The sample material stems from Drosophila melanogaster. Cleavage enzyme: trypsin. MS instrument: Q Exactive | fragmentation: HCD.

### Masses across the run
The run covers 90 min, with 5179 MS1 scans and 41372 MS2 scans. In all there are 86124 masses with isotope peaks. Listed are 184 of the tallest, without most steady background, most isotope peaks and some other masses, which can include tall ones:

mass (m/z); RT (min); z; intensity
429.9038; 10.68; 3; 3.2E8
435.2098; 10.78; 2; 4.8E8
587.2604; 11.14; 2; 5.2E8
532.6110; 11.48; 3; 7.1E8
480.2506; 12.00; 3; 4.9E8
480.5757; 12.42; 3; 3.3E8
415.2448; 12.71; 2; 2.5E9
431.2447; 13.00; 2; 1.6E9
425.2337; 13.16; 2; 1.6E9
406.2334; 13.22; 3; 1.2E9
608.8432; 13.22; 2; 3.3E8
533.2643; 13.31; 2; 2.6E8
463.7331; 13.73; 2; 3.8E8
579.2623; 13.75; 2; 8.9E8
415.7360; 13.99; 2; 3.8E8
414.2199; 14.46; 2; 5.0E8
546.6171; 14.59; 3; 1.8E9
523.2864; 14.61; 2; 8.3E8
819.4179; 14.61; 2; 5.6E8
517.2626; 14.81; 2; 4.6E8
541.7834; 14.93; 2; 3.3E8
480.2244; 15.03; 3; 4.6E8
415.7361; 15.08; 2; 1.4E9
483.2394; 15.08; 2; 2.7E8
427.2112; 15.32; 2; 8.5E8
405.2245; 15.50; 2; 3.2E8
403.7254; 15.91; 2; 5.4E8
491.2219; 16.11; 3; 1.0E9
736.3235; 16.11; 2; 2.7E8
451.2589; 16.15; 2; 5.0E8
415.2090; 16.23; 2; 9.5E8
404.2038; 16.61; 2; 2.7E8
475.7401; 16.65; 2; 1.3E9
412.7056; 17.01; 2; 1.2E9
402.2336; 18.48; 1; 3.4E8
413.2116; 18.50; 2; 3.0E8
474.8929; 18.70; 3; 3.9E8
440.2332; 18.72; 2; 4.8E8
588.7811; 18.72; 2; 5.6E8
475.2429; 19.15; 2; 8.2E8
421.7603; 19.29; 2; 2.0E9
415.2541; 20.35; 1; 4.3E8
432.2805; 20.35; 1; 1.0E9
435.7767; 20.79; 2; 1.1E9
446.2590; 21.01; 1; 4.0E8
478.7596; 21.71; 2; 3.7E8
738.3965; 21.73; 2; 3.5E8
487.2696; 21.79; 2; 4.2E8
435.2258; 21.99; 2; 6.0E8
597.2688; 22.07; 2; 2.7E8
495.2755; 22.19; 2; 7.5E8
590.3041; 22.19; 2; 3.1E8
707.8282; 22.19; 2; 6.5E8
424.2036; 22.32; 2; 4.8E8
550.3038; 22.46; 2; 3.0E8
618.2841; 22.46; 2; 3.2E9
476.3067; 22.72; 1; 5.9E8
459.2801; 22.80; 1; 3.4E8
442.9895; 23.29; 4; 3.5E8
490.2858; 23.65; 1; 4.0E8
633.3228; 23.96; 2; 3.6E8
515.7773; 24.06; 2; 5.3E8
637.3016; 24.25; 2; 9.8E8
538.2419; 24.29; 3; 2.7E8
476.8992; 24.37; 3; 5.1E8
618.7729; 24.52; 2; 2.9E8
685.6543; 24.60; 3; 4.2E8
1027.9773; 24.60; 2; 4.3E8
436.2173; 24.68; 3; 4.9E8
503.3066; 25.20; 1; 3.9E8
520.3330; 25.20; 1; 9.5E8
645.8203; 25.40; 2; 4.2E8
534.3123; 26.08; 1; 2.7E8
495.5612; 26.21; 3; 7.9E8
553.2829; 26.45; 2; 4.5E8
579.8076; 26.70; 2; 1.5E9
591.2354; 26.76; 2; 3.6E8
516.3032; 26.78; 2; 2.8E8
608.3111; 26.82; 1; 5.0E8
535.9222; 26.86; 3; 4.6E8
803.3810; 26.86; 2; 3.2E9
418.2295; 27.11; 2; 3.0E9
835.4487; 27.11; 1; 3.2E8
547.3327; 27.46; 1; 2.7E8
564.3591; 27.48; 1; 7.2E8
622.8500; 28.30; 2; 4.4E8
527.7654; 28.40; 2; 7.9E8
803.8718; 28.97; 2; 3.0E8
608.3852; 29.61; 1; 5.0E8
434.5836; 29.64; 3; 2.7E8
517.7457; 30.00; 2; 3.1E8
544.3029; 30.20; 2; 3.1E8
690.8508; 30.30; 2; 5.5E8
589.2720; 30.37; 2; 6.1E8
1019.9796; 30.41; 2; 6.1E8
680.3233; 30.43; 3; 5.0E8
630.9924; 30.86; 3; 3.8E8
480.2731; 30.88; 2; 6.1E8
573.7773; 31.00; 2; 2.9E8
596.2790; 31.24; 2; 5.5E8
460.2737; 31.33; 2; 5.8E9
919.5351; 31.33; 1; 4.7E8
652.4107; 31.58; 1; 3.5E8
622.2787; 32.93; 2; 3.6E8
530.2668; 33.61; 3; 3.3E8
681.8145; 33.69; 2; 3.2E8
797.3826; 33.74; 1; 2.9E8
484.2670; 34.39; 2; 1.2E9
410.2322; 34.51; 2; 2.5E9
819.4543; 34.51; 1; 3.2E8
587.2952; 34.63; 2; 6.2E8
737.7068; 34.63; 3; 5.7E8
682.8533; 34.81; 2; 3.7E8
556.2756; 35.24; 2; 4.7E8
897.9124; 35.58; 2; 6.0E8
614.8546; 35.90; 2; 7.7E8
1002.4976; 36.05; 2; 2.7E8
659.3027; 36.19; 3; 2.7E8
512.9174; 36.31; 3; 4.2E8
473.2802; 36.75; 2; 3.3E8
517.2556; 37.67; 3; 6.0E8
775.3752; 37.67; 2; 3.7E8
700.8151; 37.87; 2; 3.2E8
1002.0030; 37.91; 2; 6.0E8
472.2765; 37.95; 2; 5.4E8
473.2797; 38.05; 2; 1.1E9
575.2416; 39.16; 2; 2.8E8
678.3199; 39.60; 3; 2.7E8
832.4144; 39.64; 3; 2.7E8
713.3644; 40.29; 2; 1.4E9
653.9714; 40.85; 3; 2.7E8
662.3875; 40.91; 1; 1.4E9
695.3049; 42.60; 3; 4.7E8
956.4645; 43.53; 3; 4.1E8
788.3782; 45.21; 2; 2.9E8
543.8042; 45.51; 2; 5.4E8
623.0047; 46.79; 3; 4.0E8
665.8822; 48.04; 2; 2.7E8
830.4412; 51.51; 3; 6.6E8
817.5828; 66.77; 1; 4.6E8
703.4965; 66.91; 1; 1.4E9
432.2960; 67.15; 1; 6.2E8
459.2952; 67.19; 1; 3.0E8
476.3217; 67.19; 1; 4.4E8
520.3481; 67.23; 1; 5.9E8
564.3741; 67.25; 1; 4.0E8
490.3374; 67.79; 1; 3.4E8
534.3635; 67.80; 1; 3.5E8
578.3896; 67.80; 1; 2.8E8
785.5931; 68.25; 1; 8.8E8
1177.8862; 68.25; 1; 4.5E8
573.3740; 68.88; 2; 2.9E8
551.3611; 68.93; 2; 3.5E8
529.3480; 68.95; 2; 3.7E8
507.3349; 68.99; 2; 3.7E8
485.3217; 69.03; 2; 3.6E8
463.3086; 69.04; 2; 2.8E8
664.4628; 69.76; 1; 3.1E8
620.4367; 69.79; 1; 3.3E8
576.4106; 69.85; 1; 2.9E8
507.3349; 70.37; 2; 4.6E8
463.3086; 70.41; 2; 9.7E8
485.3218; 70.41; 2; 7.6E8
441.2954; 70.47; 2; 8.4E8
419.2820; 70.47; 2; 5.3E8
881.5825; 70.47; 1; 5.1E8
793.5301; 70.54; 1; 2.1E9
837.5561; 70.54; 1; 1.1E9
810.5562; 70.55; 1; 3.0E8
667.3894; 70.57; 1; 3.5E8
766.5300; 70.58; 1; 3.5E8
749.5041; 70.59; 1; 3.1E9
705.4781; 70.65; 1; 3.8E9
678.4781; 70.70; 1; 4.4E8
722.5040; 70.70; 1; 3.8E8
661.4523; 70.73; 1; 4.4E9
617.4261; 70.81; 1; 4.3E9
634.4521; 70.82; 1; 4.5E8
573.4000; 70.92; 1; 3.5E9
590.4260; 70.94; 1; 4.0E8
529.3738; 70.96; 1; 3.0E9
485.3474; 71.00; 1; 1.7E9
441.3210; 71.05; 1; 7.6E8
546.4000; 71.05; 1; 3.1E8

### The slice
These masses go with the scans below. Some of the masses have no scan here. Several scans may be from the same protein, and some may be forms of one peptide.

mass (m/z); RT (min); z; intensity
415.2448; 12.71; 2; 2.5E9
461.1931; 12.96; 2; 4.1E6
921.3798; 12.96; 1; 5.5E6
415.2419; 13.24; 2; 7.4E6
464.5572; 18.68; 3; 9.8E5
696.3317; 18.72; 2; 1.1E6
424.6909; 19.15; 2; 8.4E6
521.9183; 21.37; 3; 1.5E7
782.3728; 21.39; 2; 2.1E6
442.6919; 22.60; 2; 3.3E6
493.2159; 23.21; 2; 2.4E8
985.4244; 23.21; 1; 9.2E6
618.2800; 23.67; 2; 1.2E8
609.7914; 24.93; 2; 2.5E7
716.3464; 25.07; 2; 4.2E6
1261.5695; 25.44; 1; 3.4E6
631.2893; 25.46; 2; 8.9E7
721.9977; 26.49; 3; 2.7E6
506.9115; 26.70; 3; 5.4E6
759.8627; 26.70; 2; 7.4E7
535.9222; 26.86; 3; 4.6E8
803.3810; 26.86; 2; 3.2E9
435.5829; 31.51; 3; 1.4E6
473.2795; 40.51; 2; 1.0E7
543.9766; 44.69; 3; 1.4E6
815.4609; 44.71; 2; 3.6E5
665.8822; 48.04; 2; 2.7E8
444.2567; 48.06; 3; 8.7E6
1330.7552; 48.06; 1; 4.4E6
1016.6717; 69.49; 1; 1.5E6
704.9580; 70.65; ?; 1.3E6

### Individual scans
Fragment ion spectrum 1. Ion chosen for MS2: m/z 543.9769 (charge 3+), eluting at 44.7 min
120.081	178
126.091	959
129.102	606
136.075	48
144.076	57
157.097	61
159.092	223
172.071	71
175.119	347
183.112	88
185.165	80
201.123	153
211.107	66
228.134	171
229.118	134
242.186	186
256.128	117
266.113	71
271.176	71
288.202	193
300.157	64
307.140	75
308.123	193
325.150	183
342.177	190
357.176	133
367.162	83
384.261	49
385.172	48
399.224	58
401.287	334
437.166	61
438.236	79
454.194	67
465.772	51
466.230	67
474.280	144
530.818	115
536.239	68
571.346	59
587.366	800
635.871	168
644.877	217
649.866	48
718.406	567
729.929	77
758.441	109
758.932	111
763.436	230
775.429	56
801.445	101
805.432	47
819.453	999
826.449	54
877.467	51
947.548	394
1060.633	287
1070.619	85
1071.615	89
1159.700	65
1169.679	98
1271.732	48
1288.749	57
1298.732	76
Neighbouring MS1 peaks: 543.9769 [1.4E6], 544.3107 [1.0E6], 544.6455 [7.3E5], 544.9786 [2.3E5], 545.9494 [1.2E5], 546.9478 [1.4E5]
Annotation: 175.119 y1, 288.202 y2, 401.287 y3, 587.366 y4, 718.406 y5, 819.453 y6, 947.548 y7, 474.280 y7^2, 1060.633 y8, 530.818 y8^2, 1159.700 y9, 1288.749 y10, 644.877 y10^2, 729.929 y11^2, 758.441 y12^2, 172.071 b2, 342.177 b3, 271.176 y2-NH3, 384.261 y3-NH3, 801.445 y6-H2O, 571.346 y9-H2O^2, 635.871 y10-H2O^2, 325.150 b3-NH3, 454.194 b4-NH3, 144.076 a2, 201.123 int(EV-CO), 211.107 int(EV-H2O), 228.134 int(GK(+42.01)), 229.118 int(EV), 242.186 int(LK), 300.157 int(K(+42.01)E), 357.176 int(GK(+42.01)E), 399.224 int(K(+42.01)EV), 126.091 imm(K(ac)-NH3), 159.092 imm(W)
Hits: {"NGK(+42.01)EVLKTMWLLR": "90%"}

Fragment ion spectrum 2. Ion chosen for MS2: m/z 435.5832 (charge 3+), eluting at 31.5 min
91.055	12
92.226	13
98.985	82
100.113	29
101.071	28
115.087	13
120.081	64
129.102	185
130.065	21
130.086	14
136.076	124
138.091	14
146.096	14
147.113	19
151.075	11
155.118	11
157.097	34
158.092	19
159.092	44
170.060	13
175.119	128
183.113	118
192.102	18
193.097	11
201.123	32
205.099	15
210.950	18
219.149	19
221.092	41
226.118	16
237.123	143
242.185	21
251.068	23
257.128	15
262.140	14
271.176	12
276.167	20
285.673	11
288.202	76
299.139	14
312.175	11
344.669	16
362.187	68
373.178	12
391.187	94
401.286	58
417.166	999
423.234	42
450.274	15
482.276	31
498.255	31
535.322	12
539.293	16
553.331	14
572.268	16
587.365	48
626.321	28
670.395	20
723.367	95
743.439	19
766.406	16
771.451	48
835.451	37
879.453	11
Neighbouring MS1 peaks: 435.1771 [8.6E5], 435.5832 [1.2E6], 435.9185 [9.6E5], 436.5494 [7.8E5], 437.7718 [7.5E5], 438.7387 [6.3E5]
Against scan 1, this peptide measures about 325.18 Da lighter. Recurring here: scan 1's y1, y2, y3 and y4. Moved by the same mass, divided by the ion's charge: that scan's y10^2 to 482.276 (y7^2 here).
Annotation: 175.119 y1, 288.202 y2, 401.286 y3, 587.365 y4, 835.451 y6, 482.276 y7^2, 158.092 y1-NH3, 271.176 y2-NH3, 285.673 y4-NH3^2, 771.451 y6-CH4SO, 450.274 y7-CH4SO^2, 553.331 b5-H2O, 201.123 a2, 159.092 imm(W)
Hits: {"EVLKTM(+15.99)WLLR": "85%"}

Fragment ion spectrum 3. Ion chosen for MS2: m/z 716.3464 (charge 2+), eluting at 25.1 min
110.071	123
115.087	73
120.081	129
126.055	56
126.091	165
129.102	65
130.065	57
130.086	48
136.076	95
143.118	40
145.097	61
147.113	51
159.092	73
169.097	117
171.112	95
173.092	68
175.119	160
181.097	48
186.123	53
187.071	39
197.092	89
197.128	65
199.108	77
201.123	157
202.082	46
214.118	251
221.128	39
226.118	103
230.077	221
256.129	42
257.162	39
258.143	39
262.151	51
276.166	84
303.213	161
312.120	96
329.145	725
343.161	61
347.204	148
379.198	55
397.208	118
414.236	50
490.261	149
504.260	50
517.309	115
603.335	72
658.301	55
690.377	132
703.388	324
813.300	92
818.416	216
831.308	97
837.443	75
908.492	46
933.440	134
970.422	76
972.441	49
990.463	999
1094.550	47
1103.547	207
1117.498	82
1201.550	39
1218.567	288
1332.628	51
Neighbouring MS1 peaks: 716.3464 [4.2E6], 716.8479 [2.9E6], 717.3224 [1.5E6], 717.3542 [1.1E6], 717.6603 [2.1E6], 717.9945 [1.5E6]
Annotation: 175.119 y1, 276.166 y2, 347.204 y3, 517.309 y4, 703.388 y5, 818.416 y6, 933.440 y7, 990.463 y8, 1103.547 y9, 1218.567 y10, 1332.628 y11, 214.118 b2, 329.145 b3, 1201.550 y10-NH3, 658.301 y11-NH3^2, 197.092 b2-NH3, 312.120 b3-NH3, 186.123 a2, 145.097 int(AT-CO), 171.112 int(IG), 173.092 int(AT), 202.082 int(ND-CO), 230.077 int(ND), 343.161 int(NDI), 126.091 imm(K(ac)-NH3), 143.118 imm(K(ac)), 159.092 imm(W)
Hits: {"VNDIGDDWK(+42.01)ATR": "99%"}

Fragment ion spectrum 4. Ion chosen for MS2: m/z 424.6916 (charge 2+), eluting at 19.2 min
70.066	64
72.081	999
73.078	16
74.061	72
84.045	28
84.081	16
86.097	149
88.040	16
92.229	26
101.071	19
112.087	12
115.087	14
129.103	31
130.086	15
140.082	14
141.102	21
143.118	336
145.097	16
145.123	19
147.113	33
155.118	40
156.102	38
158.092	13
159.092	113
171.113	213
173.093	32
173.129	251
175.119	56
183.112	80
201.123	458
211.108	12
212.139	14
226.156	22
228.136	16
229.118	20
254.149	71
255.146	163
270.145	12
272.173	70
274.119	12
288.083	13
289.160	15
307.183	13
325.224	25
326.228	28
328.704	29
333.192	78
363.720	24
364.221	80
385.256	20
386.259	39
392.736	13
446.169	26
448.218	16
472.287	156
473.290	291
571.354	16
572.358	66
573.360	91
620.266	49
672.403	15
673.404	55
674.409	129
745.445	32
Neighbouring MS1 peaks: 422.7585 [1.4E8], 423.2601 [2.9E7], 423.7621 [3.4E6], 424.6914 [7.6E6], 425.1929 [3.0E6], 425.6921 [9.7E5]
Annotation: 147.113 y1, 333.192 y2, 448.218 y3, 620.266 y5, 229.118 b2, 129.103 y1-H2O, 130.086 y1-NH3, 211.108 b2-H2O, 88.040 a1, 201.123 a2, 84.081 imm(K-NH3), 86.097 imm(L/I), 159.092 imm(W)
Hits: {"DIGDDWK": "55%"}

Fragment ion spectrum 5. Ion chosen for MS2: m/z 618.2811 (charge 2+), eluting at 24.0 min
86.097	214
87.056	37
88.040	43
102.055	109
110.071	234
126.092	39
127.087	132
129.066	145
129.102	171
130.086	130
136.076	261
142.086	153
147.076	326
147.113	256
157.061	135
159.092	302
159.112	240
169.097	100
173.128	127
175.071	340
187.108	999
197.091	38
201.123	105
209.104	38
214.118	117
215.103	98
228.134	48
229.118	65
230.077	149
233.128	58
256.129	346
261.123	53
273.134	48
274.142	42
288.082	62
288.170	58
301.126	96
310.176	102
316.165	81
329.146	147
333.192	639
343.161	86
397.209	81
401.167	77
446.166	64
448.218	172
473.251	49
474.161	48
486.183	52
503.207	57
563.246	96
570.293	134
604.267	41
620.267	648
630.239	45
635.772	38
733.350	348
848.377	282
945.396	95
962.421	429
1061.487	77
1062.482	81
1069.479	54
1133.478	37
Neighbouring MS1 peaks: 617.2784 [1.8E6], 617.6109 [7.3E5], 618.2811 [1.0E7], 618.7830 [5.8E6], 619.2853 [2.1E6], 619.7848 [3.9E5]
Annotation: 147.113 y1, 333.192 y2, 448.218 y3, 563.246 y4, 620.267 y5, 733.350 y6, 848.377 y7, 962.421 y8, 1061.487 y9, 175.071 b2, 274.142 b3, 503.207 b5, 129.102 y1-H2O, 130.086 y1-NH3, 316.165 y2-NH3, 945.396 y8-NH3, 157.061 b2-H2O, 256.129 b3-H2O, 486.183 b5-NH3, 147.076 a2, 159.112 int(SV-CO), 169.097 int(SV-H2O), 187.108 int(SV), 201.123 int(DI-CO), 214.118 int(VN), 229.118 int(DI), 230.077 int(ND), 288.082 int(GDD), 329.146 int(VND), 343.161 int(NDI), 401.167 int(DIGD), 474.161 int(GDDW), 86.097 imm(L/I), 87.056 imm(N), 88.040 imm(D), 159.092 imm(W), 1062.482 y9 13C
Hits: {"SSVNDIGDDWK": "99%"}

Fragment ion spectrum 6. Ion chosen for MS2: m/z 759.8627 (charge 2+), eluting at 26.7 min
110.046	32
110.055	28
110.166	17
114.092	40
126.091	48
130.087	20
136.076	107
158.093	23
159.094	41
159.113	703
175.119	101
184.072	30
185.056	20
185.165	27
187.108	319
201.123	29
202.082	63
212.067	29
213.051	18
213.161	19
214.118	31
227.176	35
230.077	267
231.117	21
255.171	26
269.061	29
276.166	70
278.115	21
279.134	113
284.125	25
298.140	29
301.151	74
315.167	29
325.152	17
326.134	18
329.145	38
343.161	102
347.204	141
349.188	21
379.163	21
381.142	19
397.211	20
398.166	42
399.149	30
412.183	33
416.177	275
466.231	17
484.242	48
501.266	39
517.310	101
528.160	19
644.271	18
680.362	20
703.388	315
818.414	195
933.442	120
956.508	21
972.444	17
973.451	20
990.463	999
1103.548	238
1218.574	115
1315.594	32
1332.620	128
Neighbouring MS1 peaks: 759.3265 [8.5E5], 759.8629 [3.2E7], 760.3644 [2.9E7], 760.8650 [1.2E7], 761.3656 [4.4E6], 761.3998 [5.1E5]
Compared with scan 3, the neutral mass is about 87.03 Da heavier. Recurring here: that scan's y4, y5, y6, y7, y8, y9, y10 and y11. Moved by the same mass: that scan's b2 to 301.151 (b3 here), b3 to 416.177 (b4 here).
Annotation: 175.119 y1, 276.166 y2, 347.204 y3, 517.310 y4, 703.388 y5, 818.414 y6, 933.442 y7, 990.463 y8, 1103.548 y9, 1218.574 y10, 1332.620 y11, 187.108 b2, 301.151 b3, 416.177 b4, 158.093 y1-NH3, 972.444 y8-H2O, 1315.594 y11-NH3, 284.125 b3-NH3, 398.166 b4-H2O, 399.149 b4-NH3, 159.113 a2, 202.082 int(ND-CO), 214.118 int(VN), 230.077 int(ND), 329.145 int(VND), 343.161 int(NDI), 126.091 imm(K(ac)-NH3), 159.094 imm(W), 973.451 y8-H2O 13C
Hits: {"SVNDIGDDWK(+42.01)ATR": "99%"}

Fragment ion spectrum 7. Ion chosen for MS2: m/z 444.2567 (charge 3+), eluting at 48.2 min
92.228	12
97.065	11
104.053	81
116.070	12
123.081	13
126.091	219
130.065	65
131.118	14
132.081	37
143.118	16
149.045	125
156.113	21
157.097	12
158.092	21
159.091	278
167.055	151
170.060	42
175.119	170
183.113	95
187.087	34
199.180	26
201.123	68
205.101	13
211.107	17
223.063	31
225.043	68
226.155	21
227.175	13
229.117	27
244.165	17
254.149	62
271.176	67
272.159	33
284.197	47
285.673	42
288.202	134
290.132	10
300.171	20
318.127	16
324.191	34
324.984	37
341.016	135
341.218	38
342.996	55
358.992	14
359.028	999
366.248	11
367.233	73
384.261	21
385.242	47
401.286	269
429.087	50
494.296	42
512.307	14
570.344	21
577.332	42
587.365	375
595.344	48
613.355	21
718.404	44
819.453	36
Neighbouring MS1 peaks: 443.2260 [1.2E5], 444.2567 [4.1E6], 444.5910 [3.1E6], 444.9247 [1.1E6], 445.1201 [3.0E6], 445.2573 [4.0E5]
Against scan 1, the neutral mass is about 299.16 Da lighter. Recurring here: scan 1's y1, y2, y3, y4, y5 and y6.
Annotation: 175.119 y1, 288.202 y2, 401.286 y3, 587.365 y4, 718.404 y5, 819.453 y6, 229.117 b2, 512.307 b4, 613.355 b5, 158.092 y1-NH3, 271.176 y2-NH3, 384.261 y3-NH3, 570.344 y4-NH3, 285.673 y4-NH3^2, 211.107 b2-H2O, 324.191 b3-H2O, 494.296 b4-H2O, 595.344 b5-H2O, 201.123 a2, 367.233 int(LK(+42.01)T-H2O), 385.242 int(LK(+42.01)T), 104.053 imm(M), 126.091 imm(K(ac)-NH3), 143.118 imm(K(ac)), 159.091 imm(W)
Hits: {"EVLK(+42.01)TMWLLR": "90%"}

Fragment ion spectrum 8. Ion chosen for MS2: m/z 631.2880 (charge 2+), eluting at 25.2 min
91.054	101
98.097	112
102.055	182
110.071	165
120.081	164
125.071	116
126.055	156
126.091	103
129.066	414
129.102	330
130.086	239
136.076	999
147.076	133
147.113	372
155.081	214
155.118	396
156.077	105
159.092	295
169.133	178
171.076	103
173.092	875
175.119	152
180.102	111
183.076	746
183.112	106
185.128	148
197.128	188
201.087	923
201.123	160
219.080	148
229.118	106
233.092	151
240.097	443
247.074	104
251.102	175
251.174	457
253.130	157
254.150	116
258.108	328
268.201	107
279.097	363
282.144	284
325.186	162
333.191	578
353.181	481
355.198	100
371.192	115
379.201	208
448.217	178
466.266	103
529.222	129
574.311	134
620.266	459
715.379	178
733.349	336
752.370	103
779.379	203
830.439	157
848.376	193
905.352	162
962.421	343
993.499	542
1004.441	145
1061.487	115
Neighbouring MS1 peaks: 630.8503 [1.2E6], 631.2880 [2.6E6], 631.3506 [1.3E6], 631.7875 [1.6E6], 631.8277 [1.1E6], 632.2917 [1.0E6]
Against scan 5, the neutral mass is about 26.01 Da heavier. Shared peaks include scan 5's y1, y2, y3, y5, y6, y7, y8 and y9. Shifted by that mass: scan 5's b2 to 201.087, b5 to 529.222.
Annotation: 147.113 y1, 333.191 y2, 448.217 y3, 620.266 y5, 733.349 y6, 848.376 y7, 962.421 y8, 1061.487 y9, 201.087 b2, 529.222 b5, 129.102 y1-H2O, 130.086 y1-NH3, 183.076 b2-H2O, 282.144 b3-H2O, 173.092 a2, 159.092 imm(W)
Hits: {"(+26.02)-SSVNDIGDDWK": "85%"}

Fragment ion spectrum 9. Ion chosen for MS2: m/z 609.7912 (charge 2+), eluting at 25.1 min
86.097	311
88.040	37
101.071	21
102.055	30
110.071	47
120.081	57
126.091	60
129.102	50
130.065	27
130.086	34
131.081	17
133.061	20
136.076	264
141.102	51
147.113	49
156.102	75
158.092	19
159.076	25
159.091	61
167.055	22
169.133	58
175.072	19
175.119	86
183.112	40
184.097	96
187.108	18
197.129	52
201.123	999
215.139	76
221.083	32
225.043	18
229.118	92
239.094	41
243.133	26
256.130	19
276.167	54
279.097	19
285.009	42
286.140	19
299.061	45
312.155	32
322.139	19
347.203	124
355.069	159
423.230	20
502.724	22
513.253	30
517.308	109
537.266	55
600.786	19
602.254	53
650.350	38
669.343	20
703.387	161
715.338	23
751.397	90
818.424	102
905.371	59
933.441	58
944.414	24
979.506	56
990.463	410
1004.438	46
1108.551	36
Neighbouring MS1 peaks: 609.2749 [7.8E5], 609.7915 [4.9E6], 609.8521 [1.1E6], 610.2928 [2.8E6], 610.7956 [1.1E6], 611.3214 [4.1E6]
Compared with scan 3, this peptide measures about 213.11 Da lighter. Recurring here: that scan's y1, y2, y3, y4, y5, y7 and y8.
Annotation: 175.119 y1, 276.167 y2, 347.203 y3, 517.308 y4, 703.387 y5, 933.441 y7, 990.463 y8, 229.118 b2, 286.140 b3, 158.092 y1-NH3, 88.040 a1, 201.123 a2, 600.786 parent-H2O^2, 86.097 imm(L/I), 126.091 imm(K(ac)-NH3), 159.091 imm(W)
Hits: {"DIGDDWK(+42.01)ATR": "99%"}

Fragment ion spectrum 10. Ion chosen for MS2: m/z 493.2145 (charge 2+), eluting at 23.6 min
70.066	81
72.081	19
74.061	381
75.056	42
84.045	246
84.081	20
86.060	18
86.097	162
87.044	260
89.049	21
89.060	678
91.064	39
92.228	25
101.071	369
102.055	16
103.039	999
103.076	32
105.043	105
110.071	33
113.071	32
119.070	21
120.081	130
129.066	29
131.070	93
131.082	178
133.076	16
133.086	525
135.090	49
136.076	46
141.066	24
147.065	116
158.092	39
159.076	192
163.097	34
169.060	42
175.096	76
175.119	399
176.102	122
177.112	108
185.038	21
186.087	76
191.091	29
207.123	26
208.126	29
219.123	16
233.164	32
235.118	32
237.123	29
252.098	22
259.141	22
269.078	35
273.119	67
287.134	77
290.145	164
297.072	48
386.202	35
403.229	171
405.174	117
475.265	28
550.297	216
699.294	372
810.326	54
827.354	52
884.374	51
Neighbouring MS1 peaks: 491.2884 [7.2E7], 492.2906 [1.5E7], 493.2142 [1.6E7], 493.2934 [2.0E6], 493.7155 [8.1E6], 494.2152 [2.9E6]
Annotation: 175.119 y1, 290.145 y2, 403.229 y3, 550.297 y4, 699.294 y5, 827.354 y6, 884.374 y7, 159.076 b2, 287.134 b3, 158.092 y1-NH3, 273.119 y2-NH3, 386.202 y3-NH3, 810.326 y6-NH3, 405.174 y6-H2O^2, 141.066 b2-H2O, 74.061 a1, 131.082 a2, 259.141 a3, 84.045 imm(Q-NH3), 86.097 imm(L/I), 101.071 imm(Q), 120.081 imm(F)
Hits: {"TGQC[+45.9877]FIDR": "90%"}

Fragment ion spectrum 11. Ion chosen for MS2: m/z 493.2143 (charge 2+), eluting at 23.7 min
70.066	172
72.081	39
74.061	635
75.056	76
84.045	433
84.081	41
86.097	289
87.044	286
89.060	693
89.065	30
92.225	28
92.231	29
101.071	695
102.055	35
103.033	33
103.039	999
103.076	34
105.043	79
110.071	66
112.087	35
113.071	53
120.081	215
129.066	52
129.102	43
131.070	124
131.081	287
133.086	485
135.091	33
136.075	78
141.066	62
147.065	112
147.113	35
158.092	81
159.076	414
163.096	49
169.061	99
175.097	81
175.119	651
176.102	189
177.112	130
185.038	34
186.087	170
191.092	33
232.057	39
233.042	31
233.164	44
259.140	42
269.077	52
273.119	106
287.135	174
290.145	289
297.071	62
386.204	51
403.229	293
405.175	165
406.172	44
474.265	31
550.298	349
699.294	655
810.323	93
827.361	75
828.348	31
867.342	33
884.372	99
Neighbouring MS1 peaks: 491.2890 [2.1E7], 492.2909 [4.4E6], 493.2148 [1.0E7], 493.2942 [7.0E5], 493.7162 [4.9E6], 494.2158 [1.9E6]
Same precursor as scan 10 and at about the same time. The peaks in common include that scan's b3, y1, y2, y3, y4, y5, y6 and y7.
Annotation: 175.119 y1, 290.145 y2, 403.229 y3, 550.298 y4, 699.294 y5, 827.361 y6, 884.372 y7, 159.076 b2, 287.135 b3, 158.092 y1-NH3, 273.119 y2-NH3, 386.204 y3-NH3, 810.323 y6-NH3, 405.175 y6-H2O^2, 867.342 y7-NH3, 141.066 b2-H2O, 74.061 a1, 131.081 a2, 259.140 a3, 186.087 int(GQ), 269.077 int(C[+45.9877]F-CO), 297.071 int(C[+45.9877]F), 84.045 imm(Q-NH3), 86.097 imm(L/I), 101.071 imm(Q), 112.087 imm(R-NH3), 120.081 imm(F)
Hits: {"TGQC[+45.9877]FIDR": "90%"}

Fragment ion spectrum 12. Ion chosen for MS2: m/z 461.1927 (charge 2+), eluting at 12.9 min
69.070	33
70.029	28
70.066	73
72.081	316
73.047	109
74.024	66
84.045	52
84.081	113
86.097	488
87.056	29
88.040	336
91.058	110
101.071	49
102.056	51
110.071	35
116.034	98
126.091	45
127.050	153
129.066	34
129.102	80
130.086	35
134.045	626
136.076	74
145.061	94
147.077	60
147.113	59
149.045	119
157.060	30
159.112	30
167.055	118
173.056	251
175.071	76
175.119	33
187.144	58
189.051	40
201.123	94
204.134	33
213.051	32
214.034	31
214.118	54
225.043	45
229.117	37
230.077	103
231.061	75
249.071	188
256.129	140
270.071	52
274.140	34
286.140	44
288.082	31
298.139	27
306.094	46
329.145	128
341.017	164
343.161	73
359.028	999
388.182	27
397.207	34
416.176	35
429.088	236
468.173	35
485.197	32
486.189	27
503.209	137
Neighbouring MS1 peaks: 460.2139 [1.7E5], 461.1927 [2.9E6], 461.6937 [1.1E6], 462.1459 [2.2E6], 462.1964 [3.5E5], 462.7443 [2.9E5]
Against scan 5, the neutral mass is about 314.18 Da lighter. The peaks in common include that scan's b2, b3 and b5. Moved by the same mass: that scan's y3 to 134.045 (y1 here), y4 to 249.071 (y2 here), y5 to 306.094 (y3 here).
Annotation: 134.045 y1, 249.071 y2, 306.094 y3, 175.071 b2, 274.140 b3, 388.182 b4, 503.209 b5, 116.034 y1-H2O, 231.061 y2-H2O, 288.082 y3-H2O, 157.060 b2-H2O, 256.129 b3-H2O, 485.197 b5-H2O, 147.077 a2, 286.140 int(DIG), 329.145 int(VND), 343.161 int(NDI), 416.176 int(SVND), 72.081 imm(V), 86.097 imm(L/I), 87.056 imm(N), 88.040 imm(D)
Hits: {"SSVNDIGDD": "99%"}

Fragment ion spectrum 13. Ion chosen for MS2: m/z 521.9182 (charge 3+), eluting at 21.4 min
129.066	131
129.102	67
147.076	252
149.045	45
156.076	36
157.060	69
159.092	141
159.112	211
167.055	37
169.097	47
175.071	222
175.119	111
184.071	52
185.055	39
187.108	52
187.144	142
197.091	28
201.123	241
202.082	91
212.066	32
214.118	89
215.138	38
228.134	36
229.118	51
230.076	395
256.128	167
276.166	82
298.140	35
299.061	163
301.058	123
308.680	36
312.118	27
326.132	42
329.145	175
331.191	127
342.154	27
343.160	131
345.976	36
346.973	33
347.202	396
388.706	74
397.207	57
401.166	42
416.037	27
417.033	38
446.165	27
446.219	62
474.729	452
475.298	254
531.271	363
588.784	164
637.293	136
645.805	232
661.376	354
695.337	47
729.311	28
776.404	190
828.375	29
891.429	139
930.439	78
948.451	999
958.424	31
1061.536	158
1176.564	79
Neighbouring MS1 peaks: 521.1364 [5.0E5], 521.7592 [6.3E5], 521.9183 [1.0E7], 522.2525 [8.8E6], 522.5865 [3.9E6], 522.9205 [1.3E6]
Relative to scan 5, the neutral mass is about 328.19 Da heavier. Shared peaks include that scan's b2. Moved by the same mass: that scan's y1 to 475.298 (y4 here), y2 to 661.376 (y5 here), y3 to 776.404 (y6 here), y4 to 891.429 (y7 here), y5 to 948.451 (y8 here).
Annotation: 175.119 y1, 276.166 y2, 347.202 y3, 475.298 y4, 661.376 y5, 331.191 y5^2, 776.404 y6, 388.706 y6^2, 891.429 y7, 446.219 y7^2, 948.451 y8, 474.729 y8^2, 1061.536 y9, 531.271 y9^2, 1176.564 y10, 588.784 y10^2, 645.805 y11^2, 695.337 y12^2, 175.071 b2, 930.439 y8-H2O, 637.293 y11-NH3^2, 157.060 b2-H2O, 256.128 b3-H2O, 147.076 a2, 159.112 int(SV-CO), 169.097 int(SV-H2O), 187.108 int(SV), 201.123 int(DI-CO), 202.082 int(ND-CO), 214.118 int(VN), 229.118 int(DI), 230.076 int(ND), 329.145 int(VND), 343.160 int(NDI), 401.166 int(DIGD), 159.092 imm(W)
Hits: {"SSVNDIGDDWKATR": "99%"}

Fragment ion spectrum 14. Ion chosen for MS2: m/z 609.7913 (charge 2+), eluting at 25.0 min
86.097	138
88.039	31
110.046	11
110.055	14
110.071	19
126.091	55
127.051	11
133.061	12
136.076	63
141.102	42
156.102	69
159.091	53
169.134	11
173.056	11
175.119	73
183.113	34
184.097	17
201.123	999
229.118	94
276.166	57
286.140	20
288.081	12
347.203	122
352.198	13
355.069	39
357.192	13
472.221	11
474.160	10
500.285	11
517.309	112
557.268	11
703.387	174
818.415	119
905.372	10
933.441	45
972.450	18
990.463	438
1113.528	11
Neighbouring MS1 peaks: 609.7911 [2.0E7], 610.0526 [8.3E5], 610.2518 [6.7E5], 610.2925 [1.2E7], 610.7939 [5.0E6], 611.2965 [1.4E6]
Same precursor as scan 9 and at about the same time. The peaks in common include that scan's b3, y1, y2, y3, y4, y5, y7 and y8.
Annotation: 175.119 y1, 276.166 y2, 347.203 y3, 517.309 y4, 703.387 y5, 352.198 y5^2, 818.415 y6, 933.441 y7, 990.463 y8, 229.118 b2, 286.140 b3, 500.285 y4-NH3, 972.450 y8-H2O, 88.039 a1, 201.123 a2, 173.056 int(GD), 288.081 int(GDD), 357.192 int(WK(+42.01)), 472.221 int(DWK(+42.01)), 474.160 int(GDDW), 86.097 imm(L/I), 126.091 imm(K(ac)-NH3), 159.091 imm(W)
Hits: {"DIGDDWK(+42.01)ATR": "99%"}

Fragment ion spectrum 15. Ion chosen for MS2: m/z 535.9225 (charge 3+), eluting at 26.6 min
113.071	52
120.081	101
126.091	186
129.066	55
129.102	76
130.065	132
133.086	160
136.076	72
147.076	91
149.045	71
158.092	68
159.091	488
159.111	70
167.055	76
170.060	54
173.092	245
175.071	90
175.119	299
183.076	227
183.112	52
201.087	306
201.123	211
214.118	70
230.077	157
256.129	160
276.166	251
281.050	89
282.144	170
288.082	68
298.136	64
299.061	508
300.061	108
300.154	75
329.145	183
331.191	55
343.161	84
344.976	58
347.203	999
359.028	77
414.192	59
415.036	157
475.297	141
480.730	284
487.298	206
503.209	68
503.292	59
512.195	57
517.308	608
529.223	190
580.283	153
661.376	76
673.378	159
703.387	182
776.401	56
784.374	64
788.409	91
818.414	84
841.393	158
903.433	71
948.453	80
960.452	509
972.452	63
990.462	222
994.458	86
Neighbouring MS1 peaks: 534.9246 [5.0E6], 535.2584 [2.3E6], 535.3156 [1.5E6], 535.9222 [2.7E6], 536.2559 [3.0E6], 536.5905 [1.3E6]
Against scan 13, this peptide measures about 42.01 Da heavier. The peaks in common include that scan's b2, y1, y2 and y3. Moved by the same mass: scan 13's y4 to 517.308, y5 to 703.387, y6 to 818.414, y8 to 990.462.
Annotation: 175.119 y1, 276.166 y2, 347.203 y3, 517.308 y4, 703.387 y5, 818.414 y6, 990.462 y8, 175.071 b2, 503.209 b5, 158.092 y1-NH3, 972.452 y8-H2O, 256.129 b3-H2O, 147.076 a2, 288.082 int(GDD), 329.145 int(VND), 343.161 int(NDI), 126.091 imm(K(ac)-NH3), 159.091 imm(W)
Hits: {"SSVNDIGDDWK(+42.01)ATR": "90%"}

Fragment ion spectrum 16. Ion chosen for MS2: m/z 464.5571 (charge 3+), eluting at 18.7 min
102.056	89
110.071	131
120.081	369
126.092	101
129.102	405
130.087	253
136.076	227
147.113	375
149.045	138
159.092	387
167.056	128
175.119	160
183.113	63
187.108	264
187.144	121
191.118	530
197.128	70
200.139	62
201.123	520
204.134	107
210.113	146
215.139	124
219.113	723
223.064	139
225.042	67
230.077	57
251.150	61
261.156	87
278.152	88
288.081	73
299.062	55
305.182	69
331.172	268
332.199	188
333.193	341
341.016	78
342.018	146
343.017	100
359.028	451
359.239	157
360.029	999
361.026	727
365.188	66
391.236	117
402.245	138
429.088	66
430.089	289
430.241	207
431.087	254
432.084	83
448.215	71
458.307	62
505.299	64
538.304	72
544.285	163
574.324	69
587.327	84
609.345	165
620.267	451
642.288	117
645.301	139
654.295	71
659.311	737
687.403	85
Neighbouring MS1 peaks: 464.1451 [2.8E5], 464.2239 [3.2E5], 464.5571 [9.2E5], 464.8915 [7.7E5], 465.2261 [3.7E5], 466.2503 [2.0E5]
Relative to scan 5, the neutral mass is about 156.10 Da heavier. Shared peaks include that scan's y1, y2, y3 and y5. Shifted by that mass: that scan's b2 to 331.172 (b3 here), b3 to 430.241 (b4 here), b5 to 659.311 (b6 here).
Annotation: 147.113 y1, 333.193 y2, 448.215 y3, 620.267 y5, 331.172 b3, 430.241 b4, 544.285 b5, 659.311 b6, 129.102 y1-H2O, 130.087 y1-NH3, 642.288 b6-NH3, 402.245 a4, 288.081 int(GDD), 159.092 imm(W)
Hits: {"RSSVNDIGDDWK": "99%"}

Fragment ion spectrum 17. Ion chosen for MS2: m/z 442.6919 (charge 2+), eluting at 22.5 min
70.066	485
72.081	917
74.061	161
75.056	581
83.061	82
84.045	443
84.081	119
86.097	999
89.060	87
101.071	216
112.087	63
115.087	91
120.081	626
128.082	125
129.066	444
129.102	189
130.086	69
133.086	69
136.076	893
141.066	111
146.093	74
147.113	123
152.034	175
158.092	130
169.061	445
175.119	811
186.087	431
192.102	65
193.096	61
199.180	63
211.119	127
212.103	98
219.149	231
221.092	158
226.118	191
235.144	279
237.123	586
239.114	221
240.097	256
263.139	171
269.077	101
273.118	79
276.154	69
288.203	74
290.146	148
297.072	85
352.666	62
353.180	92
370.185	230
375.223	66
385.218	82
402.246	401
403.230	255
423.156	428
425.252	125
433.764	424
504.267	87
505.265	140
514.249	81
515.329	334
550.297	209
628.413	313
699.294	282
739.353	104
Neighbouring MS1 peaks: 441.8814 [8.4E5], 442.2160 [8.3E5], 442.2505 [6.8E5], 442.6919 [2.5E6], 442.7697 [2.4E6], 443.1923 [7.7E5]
Compared with scan 11, this peptide measures about 101.04 Da lighter. Recurring here: that scan's y1, y2, y3, y4 and y5. Moved by the same mass: scan 11's b3 to 186.087 (b2 here).
Annotation: 175.119 y1, 290.146 y2, 403.230 y3, 550.297 y4, 699.294 y5, 186.087 b2, 273.118 y2-NH3, 385.218 y3-H2O, 169.061 b2-NH3, 158.092 a2, 84.045 imm(Q-NH3), 86.097 imm(L/I), 101.071 imm(Q), 112.087 imm(R-NH3), 120.081 imm(F)
Hits: {"GQC[+45.9877]FIDR": "90%"}

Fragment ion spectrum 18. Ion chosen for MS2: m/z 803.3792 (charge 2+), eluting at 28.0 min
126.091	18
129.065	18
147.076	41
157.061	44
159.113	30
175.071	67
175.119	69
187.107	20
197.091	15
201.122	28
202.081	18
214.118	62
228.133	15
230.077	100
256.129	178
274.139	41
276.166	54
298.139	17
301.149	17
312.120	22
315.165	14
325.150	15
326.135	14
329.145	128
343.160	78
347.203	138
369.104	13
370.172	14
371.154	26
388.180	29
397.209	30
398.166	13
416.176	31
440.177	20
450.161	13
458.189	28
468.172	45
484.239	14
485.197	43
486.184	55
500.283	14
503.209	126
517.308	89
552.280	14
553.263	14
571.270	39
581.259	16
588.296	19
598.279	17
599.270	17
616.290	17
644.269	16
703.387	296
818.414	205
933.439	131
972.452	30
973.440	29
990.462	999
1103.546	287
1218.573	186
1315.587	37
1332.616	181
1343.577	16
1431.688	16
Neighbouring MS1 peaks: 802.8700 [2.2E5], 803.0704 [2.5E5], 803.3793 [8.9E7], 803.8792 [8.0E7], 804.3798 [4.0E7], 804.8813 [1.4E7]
The same neutral mass as scan 15, at another charge. Recurring here: that scan's b5, y1, y2, y3, y4, y5, y6 and y8.
Annotation: 175.119 y1, 276.166 y2, 347.203 y3, 517.308 y4, 703.387 y5, 818.414 y6, 933.439 y7, 990.462 y8, 1103.546 y9, 552.280 y9^2, 1218.573 y10, 1332.616 y11, 1431.688 y12, 175.071 b2, 274.139 b3, 388.180 b4, 503.209 b5, 616.290 b6, 500.283 y4-NH3, 972.452 y8-H2O, 973.440 y8-NH3, 1315.587 y11-NH3, 157.061 b2-H2O, 256.129 b3-H2O, 370.172 b4-H2O, 371.154 b4-NH3, 485.197 b5-H2O, 486.184 b5-NH3, 598.279 b6-H2O, 599.270 b6-NH3, 147.076 a2, 588.296 a6, 159.113 int(SV-CO), 187.107 int(SV), 202.081 int(ND-CO), 214.118 int(VN), 230.077 int(ND), 301.149 int(SVN), 329.145 int(VND), 343.160 int(NDI), 416.176 int(SVND), 126.091 imm(K(ac)-NH3)
Hits: {"SSVNDIGDDWK(+42.01)ATR": "90%"}

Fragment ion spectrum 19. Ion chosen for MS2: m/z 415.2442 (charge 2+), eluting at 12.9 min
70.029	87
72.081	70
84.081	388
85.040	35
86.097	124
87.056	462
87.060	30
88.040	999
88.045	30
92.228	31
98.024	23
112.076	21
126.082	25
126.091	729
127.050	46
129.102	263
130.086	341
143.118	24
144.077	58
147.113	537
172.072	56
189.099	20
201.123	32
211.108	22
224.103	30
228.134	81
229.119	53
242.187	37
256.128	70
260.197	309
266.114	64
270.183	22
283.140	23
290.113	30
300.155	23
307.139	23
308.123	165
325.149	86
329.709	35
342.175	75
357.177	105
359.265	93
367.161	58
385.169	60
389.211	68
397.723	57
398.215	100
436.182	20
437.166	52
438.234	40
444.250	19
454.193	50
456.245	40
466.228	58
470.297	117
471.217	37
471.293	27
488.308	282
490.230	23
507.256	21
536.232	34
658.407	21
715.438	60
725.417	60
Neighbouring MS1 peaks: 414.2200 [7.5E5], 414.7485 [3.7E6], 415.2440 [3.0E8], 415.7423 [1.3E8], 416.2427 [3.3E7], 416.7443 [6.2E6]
Compared with scan 1, the neutral mass is about 800.44 Da lighter. Shared peaks include that scan's b2 and b3. Moved by the same mass, divided by the ion's charge: that scan's y7 to 147.113 (y1 here), y8 to 260.197 (y2 here), y9 to 359.265 (y3 here), y10 to 488.308 (y4 here), y11^2 to 329.709 (y5^2 here).
Annotation: 147.113 y1, 260.197 y2, 359.265 y3, 488.308 y4, 658.407 y5, 329.709 y5^2, 715.438 y6, 172.072 b2, 342.175 b3, 471.217 b4, 129.102 y1-H2O, 130.086 y1-NH3, 242.187 y2-H2O, 470.297 y4-H2O, 325.149 b3-NH3, 454.193 b4-NH3, 87.056 a1, 144.077 a2, 357.177 int(GK(+42.01)E), 456.245 int(GK(+42.01)EV), 72.081 imm(V), 84.081 imm(K-NH3), 86.097 imm(L/I), 126.091 imm(K(ac)-NH3), 143.118 imm(K(ac))
Hits: {"NGK(+42.01)EVLK": "90%"}

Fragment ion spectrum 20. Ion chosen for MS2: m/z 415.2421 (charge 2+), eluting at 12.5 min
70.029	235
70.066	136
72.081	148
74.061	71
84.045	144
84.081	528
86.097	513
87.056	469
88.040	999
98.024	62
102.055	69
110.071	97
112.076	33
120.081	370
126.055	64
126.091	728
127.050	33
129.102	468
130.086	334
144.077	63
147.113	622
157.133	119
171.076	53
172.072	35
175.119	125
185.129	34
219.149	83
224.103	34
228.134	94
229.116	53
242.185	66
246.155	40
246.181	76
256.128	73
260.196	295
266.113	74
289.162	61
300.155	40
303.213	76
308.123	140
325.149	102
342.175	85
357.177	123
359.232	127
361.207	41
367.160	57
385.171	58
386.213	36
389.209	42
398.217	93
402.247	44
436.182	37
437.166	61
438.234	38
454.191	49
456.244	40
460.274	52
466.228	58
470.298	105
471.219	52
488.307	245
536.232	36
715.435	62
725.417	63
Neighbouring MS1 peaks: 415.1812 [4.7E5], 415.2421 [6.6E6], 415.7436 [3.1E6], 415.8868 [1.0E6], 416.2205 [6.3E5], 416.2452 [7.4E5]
The same precursor as scan 19 and at about the same time. The peaks in common include that scan's b2, b3, b4, y1, y2, y4 and y6.
Annotation: 147.113 y1, 260.196 y2, 488.307 y4, 715.435 y6, 172.072 b2, 342.175 b3, 471.219 b4, 129.102 y1-H2O, 130.086 y1-NH3, 242.185 y2-H2O, 470.298 y4-H2O, 325.149 b3-NH3, 454.191 b4-NH3, 87.056 a1, 144.077 a2, 357.177 int(GK(+42.01)E), 456.244 int(GK(+42.01)EV), 72.081 imm(V), 84.045 imm(E-H2O), 84.081 imm(K-NH3), 86.097 imm(L/I), 102.055 imm(E), 126.091 imm(K(ac)-NH3)
Hits: {"NGK(+42.01)EVLK": "90%"}

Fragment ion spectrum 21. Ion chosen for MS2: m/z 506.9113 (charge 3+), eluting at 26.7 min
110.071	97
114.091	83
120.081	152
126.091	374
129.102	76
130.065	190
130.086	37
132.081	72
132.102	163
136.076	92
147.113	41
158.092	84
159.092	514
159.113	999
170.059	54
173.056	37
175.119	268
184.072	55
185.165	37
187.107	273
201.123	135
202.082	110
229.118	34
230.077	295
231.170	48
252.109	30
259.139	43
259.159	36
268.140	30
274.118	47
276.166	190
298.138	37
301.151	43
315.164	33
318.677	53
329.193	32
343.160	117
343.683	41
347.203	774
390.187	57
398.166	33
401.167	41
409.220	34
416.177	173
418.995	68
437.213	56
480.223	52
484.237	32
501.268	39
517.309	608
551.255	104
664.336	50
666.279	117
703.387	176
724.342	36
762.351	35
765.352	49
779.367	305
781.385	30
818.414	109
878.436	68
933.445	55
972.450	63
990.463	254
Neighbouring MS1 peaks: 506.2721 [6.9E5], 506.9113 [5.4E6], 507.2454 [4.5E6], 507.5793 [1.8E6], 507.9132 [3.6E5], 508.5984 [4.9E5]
The same neutral mass as scan 6, at another charge and at about the same time. Recurring here: that scan's y1, y2, y3, y4, y5, y6, y7 and y8.
Annotation: 175.119 y1, 276.166 y2, 347.203 y3, 517.309 y4, 259.159 y4^2, 703.387 y5, 818.414 y6, 933.445 y7, 990.463 y8, 187.107 b2, 301.151 b3, 416.177 b4, 158.092 y1-NH3, 259.139 y2-NH3, 329.193 y3-H2O, 343.683 y5-NH3^2, 972.450 y8-H2O, 398.166 b4-H2O, 159.113 a2, 173.056 int(GD), 201.123 int(DI-CO), 202.082 int(ND-CO), 229.118 int(DI), 230.077 int(ND), 343.160 int(NDI), 401.167 int(DIGD), 126.091 imm(K(ac)-NH3), 159.092 imm(W)
Hits: {"SVNDIGDDWK(+42.01)ATR": "99%"}

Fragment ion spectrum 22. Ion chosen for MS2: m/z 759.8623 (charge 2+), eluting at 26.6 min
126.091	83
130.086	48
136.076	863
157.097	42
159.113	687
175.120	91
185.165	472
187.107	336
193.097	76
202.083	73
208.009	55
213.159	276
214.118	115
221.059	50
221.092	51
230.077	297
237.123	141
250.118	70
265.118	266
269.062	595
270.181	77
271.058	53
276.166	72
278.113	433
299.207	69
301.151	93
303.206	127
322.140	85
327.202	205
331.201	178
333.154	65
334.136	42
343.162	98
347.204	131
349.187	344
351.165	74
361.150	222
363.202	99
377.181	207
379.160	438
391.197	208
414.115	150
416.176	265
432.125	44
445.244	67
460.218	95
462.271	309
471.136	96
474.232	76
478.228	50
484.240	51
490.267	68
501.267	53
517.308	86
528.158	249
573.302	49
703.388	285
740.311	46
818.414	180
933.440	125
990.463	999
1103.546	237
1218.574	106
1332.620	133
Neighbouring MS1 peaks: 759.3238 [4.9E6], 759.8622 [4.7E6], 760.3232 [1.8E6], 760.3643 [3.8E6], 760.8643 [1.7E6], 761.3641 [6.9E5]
Same precursor as scan 6 and at about the same time. Shared peaks include that scan's y4, y5, y6, y7, y8, y9, y10 and y11.
Annotation: 175.120 y1, 276.166 y2, 347.204 y3, 517.308 y4, 703.388 y5, 818.414 y6, 933.440 y7, 990.463 y8, 1103.546 y9, 1218.574 y10, 1332.620 y11, 187.107 b2, 301.151 b3, 416.176 b4, 159.113 a2, 343.162 int(NDI), 126.091 imm(K(ac)-NH3)
Hits: {"SVNDIGDDWK(+42.01)ATR": "99%"}

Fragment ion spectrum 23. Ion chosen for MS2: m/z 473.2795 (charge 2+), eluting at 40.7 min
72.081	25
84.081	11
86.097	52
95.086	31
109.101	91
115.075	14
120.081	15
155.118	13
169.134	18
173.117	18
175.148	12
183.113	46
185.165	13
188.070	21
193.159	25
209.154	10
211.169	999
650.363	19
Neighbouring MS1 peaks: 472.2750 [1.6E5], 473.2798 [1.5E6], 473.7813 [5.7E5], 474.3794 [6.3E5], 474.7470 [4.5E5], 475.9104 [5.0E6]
Annotation: 650.363 y5, 183.113 b2, 155.118 a2, 72.081 imm(V), 86.097 imm(L/I), 120.081 imm(F)
Hits: {"(+26.02)-VGINIFTR": "40%"}

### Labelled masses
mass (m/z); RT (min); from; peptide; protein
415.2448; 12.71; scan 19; NGK(+42.01)EVLK; AVD of Gallus gallus, a contaminant
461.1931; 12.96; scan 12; SSVNDIGDD; AVD of Gallus gallus, a contaminant
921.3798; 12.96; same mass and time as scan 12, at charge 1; SSVNDIGDD; AVD of Gallus gallus, a contaminant
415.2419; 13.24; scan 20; NGK(+42.01)EVLK; AVD of Gallus gallus, a contaminant
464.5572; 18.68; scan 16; RSSVNDIGDDWK; AVD of Gallus gallus, a contaminant
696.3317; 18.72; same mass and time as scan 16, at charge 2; RSSVNDIGDDWK; AVD of Gallus gallus, a contaminant
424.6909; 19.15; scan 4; DIGDDWK (uncertain); AVD of Gallus gallus, a contaminant, if the peptide is right
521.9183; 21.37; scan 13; SSVNDIGDDWKATR; AVD of Gallus gallus, a contaminant
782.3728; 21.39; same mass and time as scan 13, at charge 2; SSVNDIGDDWKATR; AVD of Gallus gallus, a contaminant
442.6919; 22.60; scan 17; GQC[+45.9877]FIDR; AVD of Gallus gallus, a contaminant
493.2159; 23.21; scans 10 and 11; TGQC[+45.9877]FIDR; AVD of Gallus gallus, a contaminant
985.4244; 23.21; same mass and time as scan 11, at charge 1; TGQC[+45.9877]FIDR; AVD of Gallus gallus, a contaminant
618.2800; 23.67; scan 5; SSVNDIGDDWK; AVD of Gallus gallus, a contaminant
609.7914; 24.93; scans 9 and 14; DIGDDWK(+42.01)ATR; AVD of Gallus gallus, a contaminant
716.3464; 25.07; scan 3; VNDIGDDWK(+42.01)ATR; AVD of Gallus gallus, a contaminant
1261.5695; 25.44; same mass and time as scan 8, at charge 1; (+26.02)-SSVNDIGDDWK; AVD of Gallus gallus, a contaminant
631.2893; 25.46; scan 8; (+26.02)-SSVNDIGDDWK; AVD of Gallus gallus, a contaminant
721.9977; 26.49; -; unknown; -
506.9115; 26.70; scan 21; SVNDIGDDWK(+42.01)ATR; AVD of Gallus gallus, a contaminant
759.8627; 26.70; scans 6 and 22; SVNDIGDDWK(+42.01)ATR; AVD of Gallus gallus, a contaminant
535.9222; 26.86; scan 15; SSVNDIGDDWK(+42.01)ATR; AVD of Gallus gallus, a contaminant
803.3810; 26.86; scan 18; SSVNDIGDDWK(+42.01)ATR; AVD of Gallus gallus, a contaminant
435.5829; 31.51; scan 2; EVLKTM(+15.99)WLLR; AVD of Gallus gallus, a contaminant
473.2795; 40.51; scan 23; (+26.02)-VGINIFTR (only a guess); AVD of Gallus gallus, a contaminant, if the peptide is right
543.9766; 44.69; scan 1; NGK(+42.01)EVLKTMWLLR; AVD of Gallus gallus, a contaminant
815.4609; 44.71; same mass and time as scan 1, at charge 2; NGK(+42.01)EVLKTMWLLR; AVD of Gallus gallus, a contaminant
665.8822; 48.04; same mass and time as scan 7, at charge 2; EVLK(+42.01)TMWLLR; AVD of Gallus gallus, a contaminant
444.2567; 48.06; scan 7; EVLK(+42.01)TMWLLR; AVD of Gallus gallus, a contaminant
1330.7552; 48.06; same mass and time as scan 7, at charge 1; EVLK(+42.01)TMWLLR; AVD of Gallus gallus, a contaminant
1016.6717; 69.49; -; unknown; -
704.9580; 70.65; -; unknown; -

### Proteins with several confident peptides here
- Scans 1, 2, 3, 5, 6, 7, 8, 9, 10, 11, 12, 13, 14, 15, 16, 17, 18, 19, 20, 21 and 22: 12 peptides of Avidin (AVD, P02701, Gallus gallus), a common contaminant. These scans cover residues 104-138 of its 152 residues. Scans 4 and 23 may belong here too.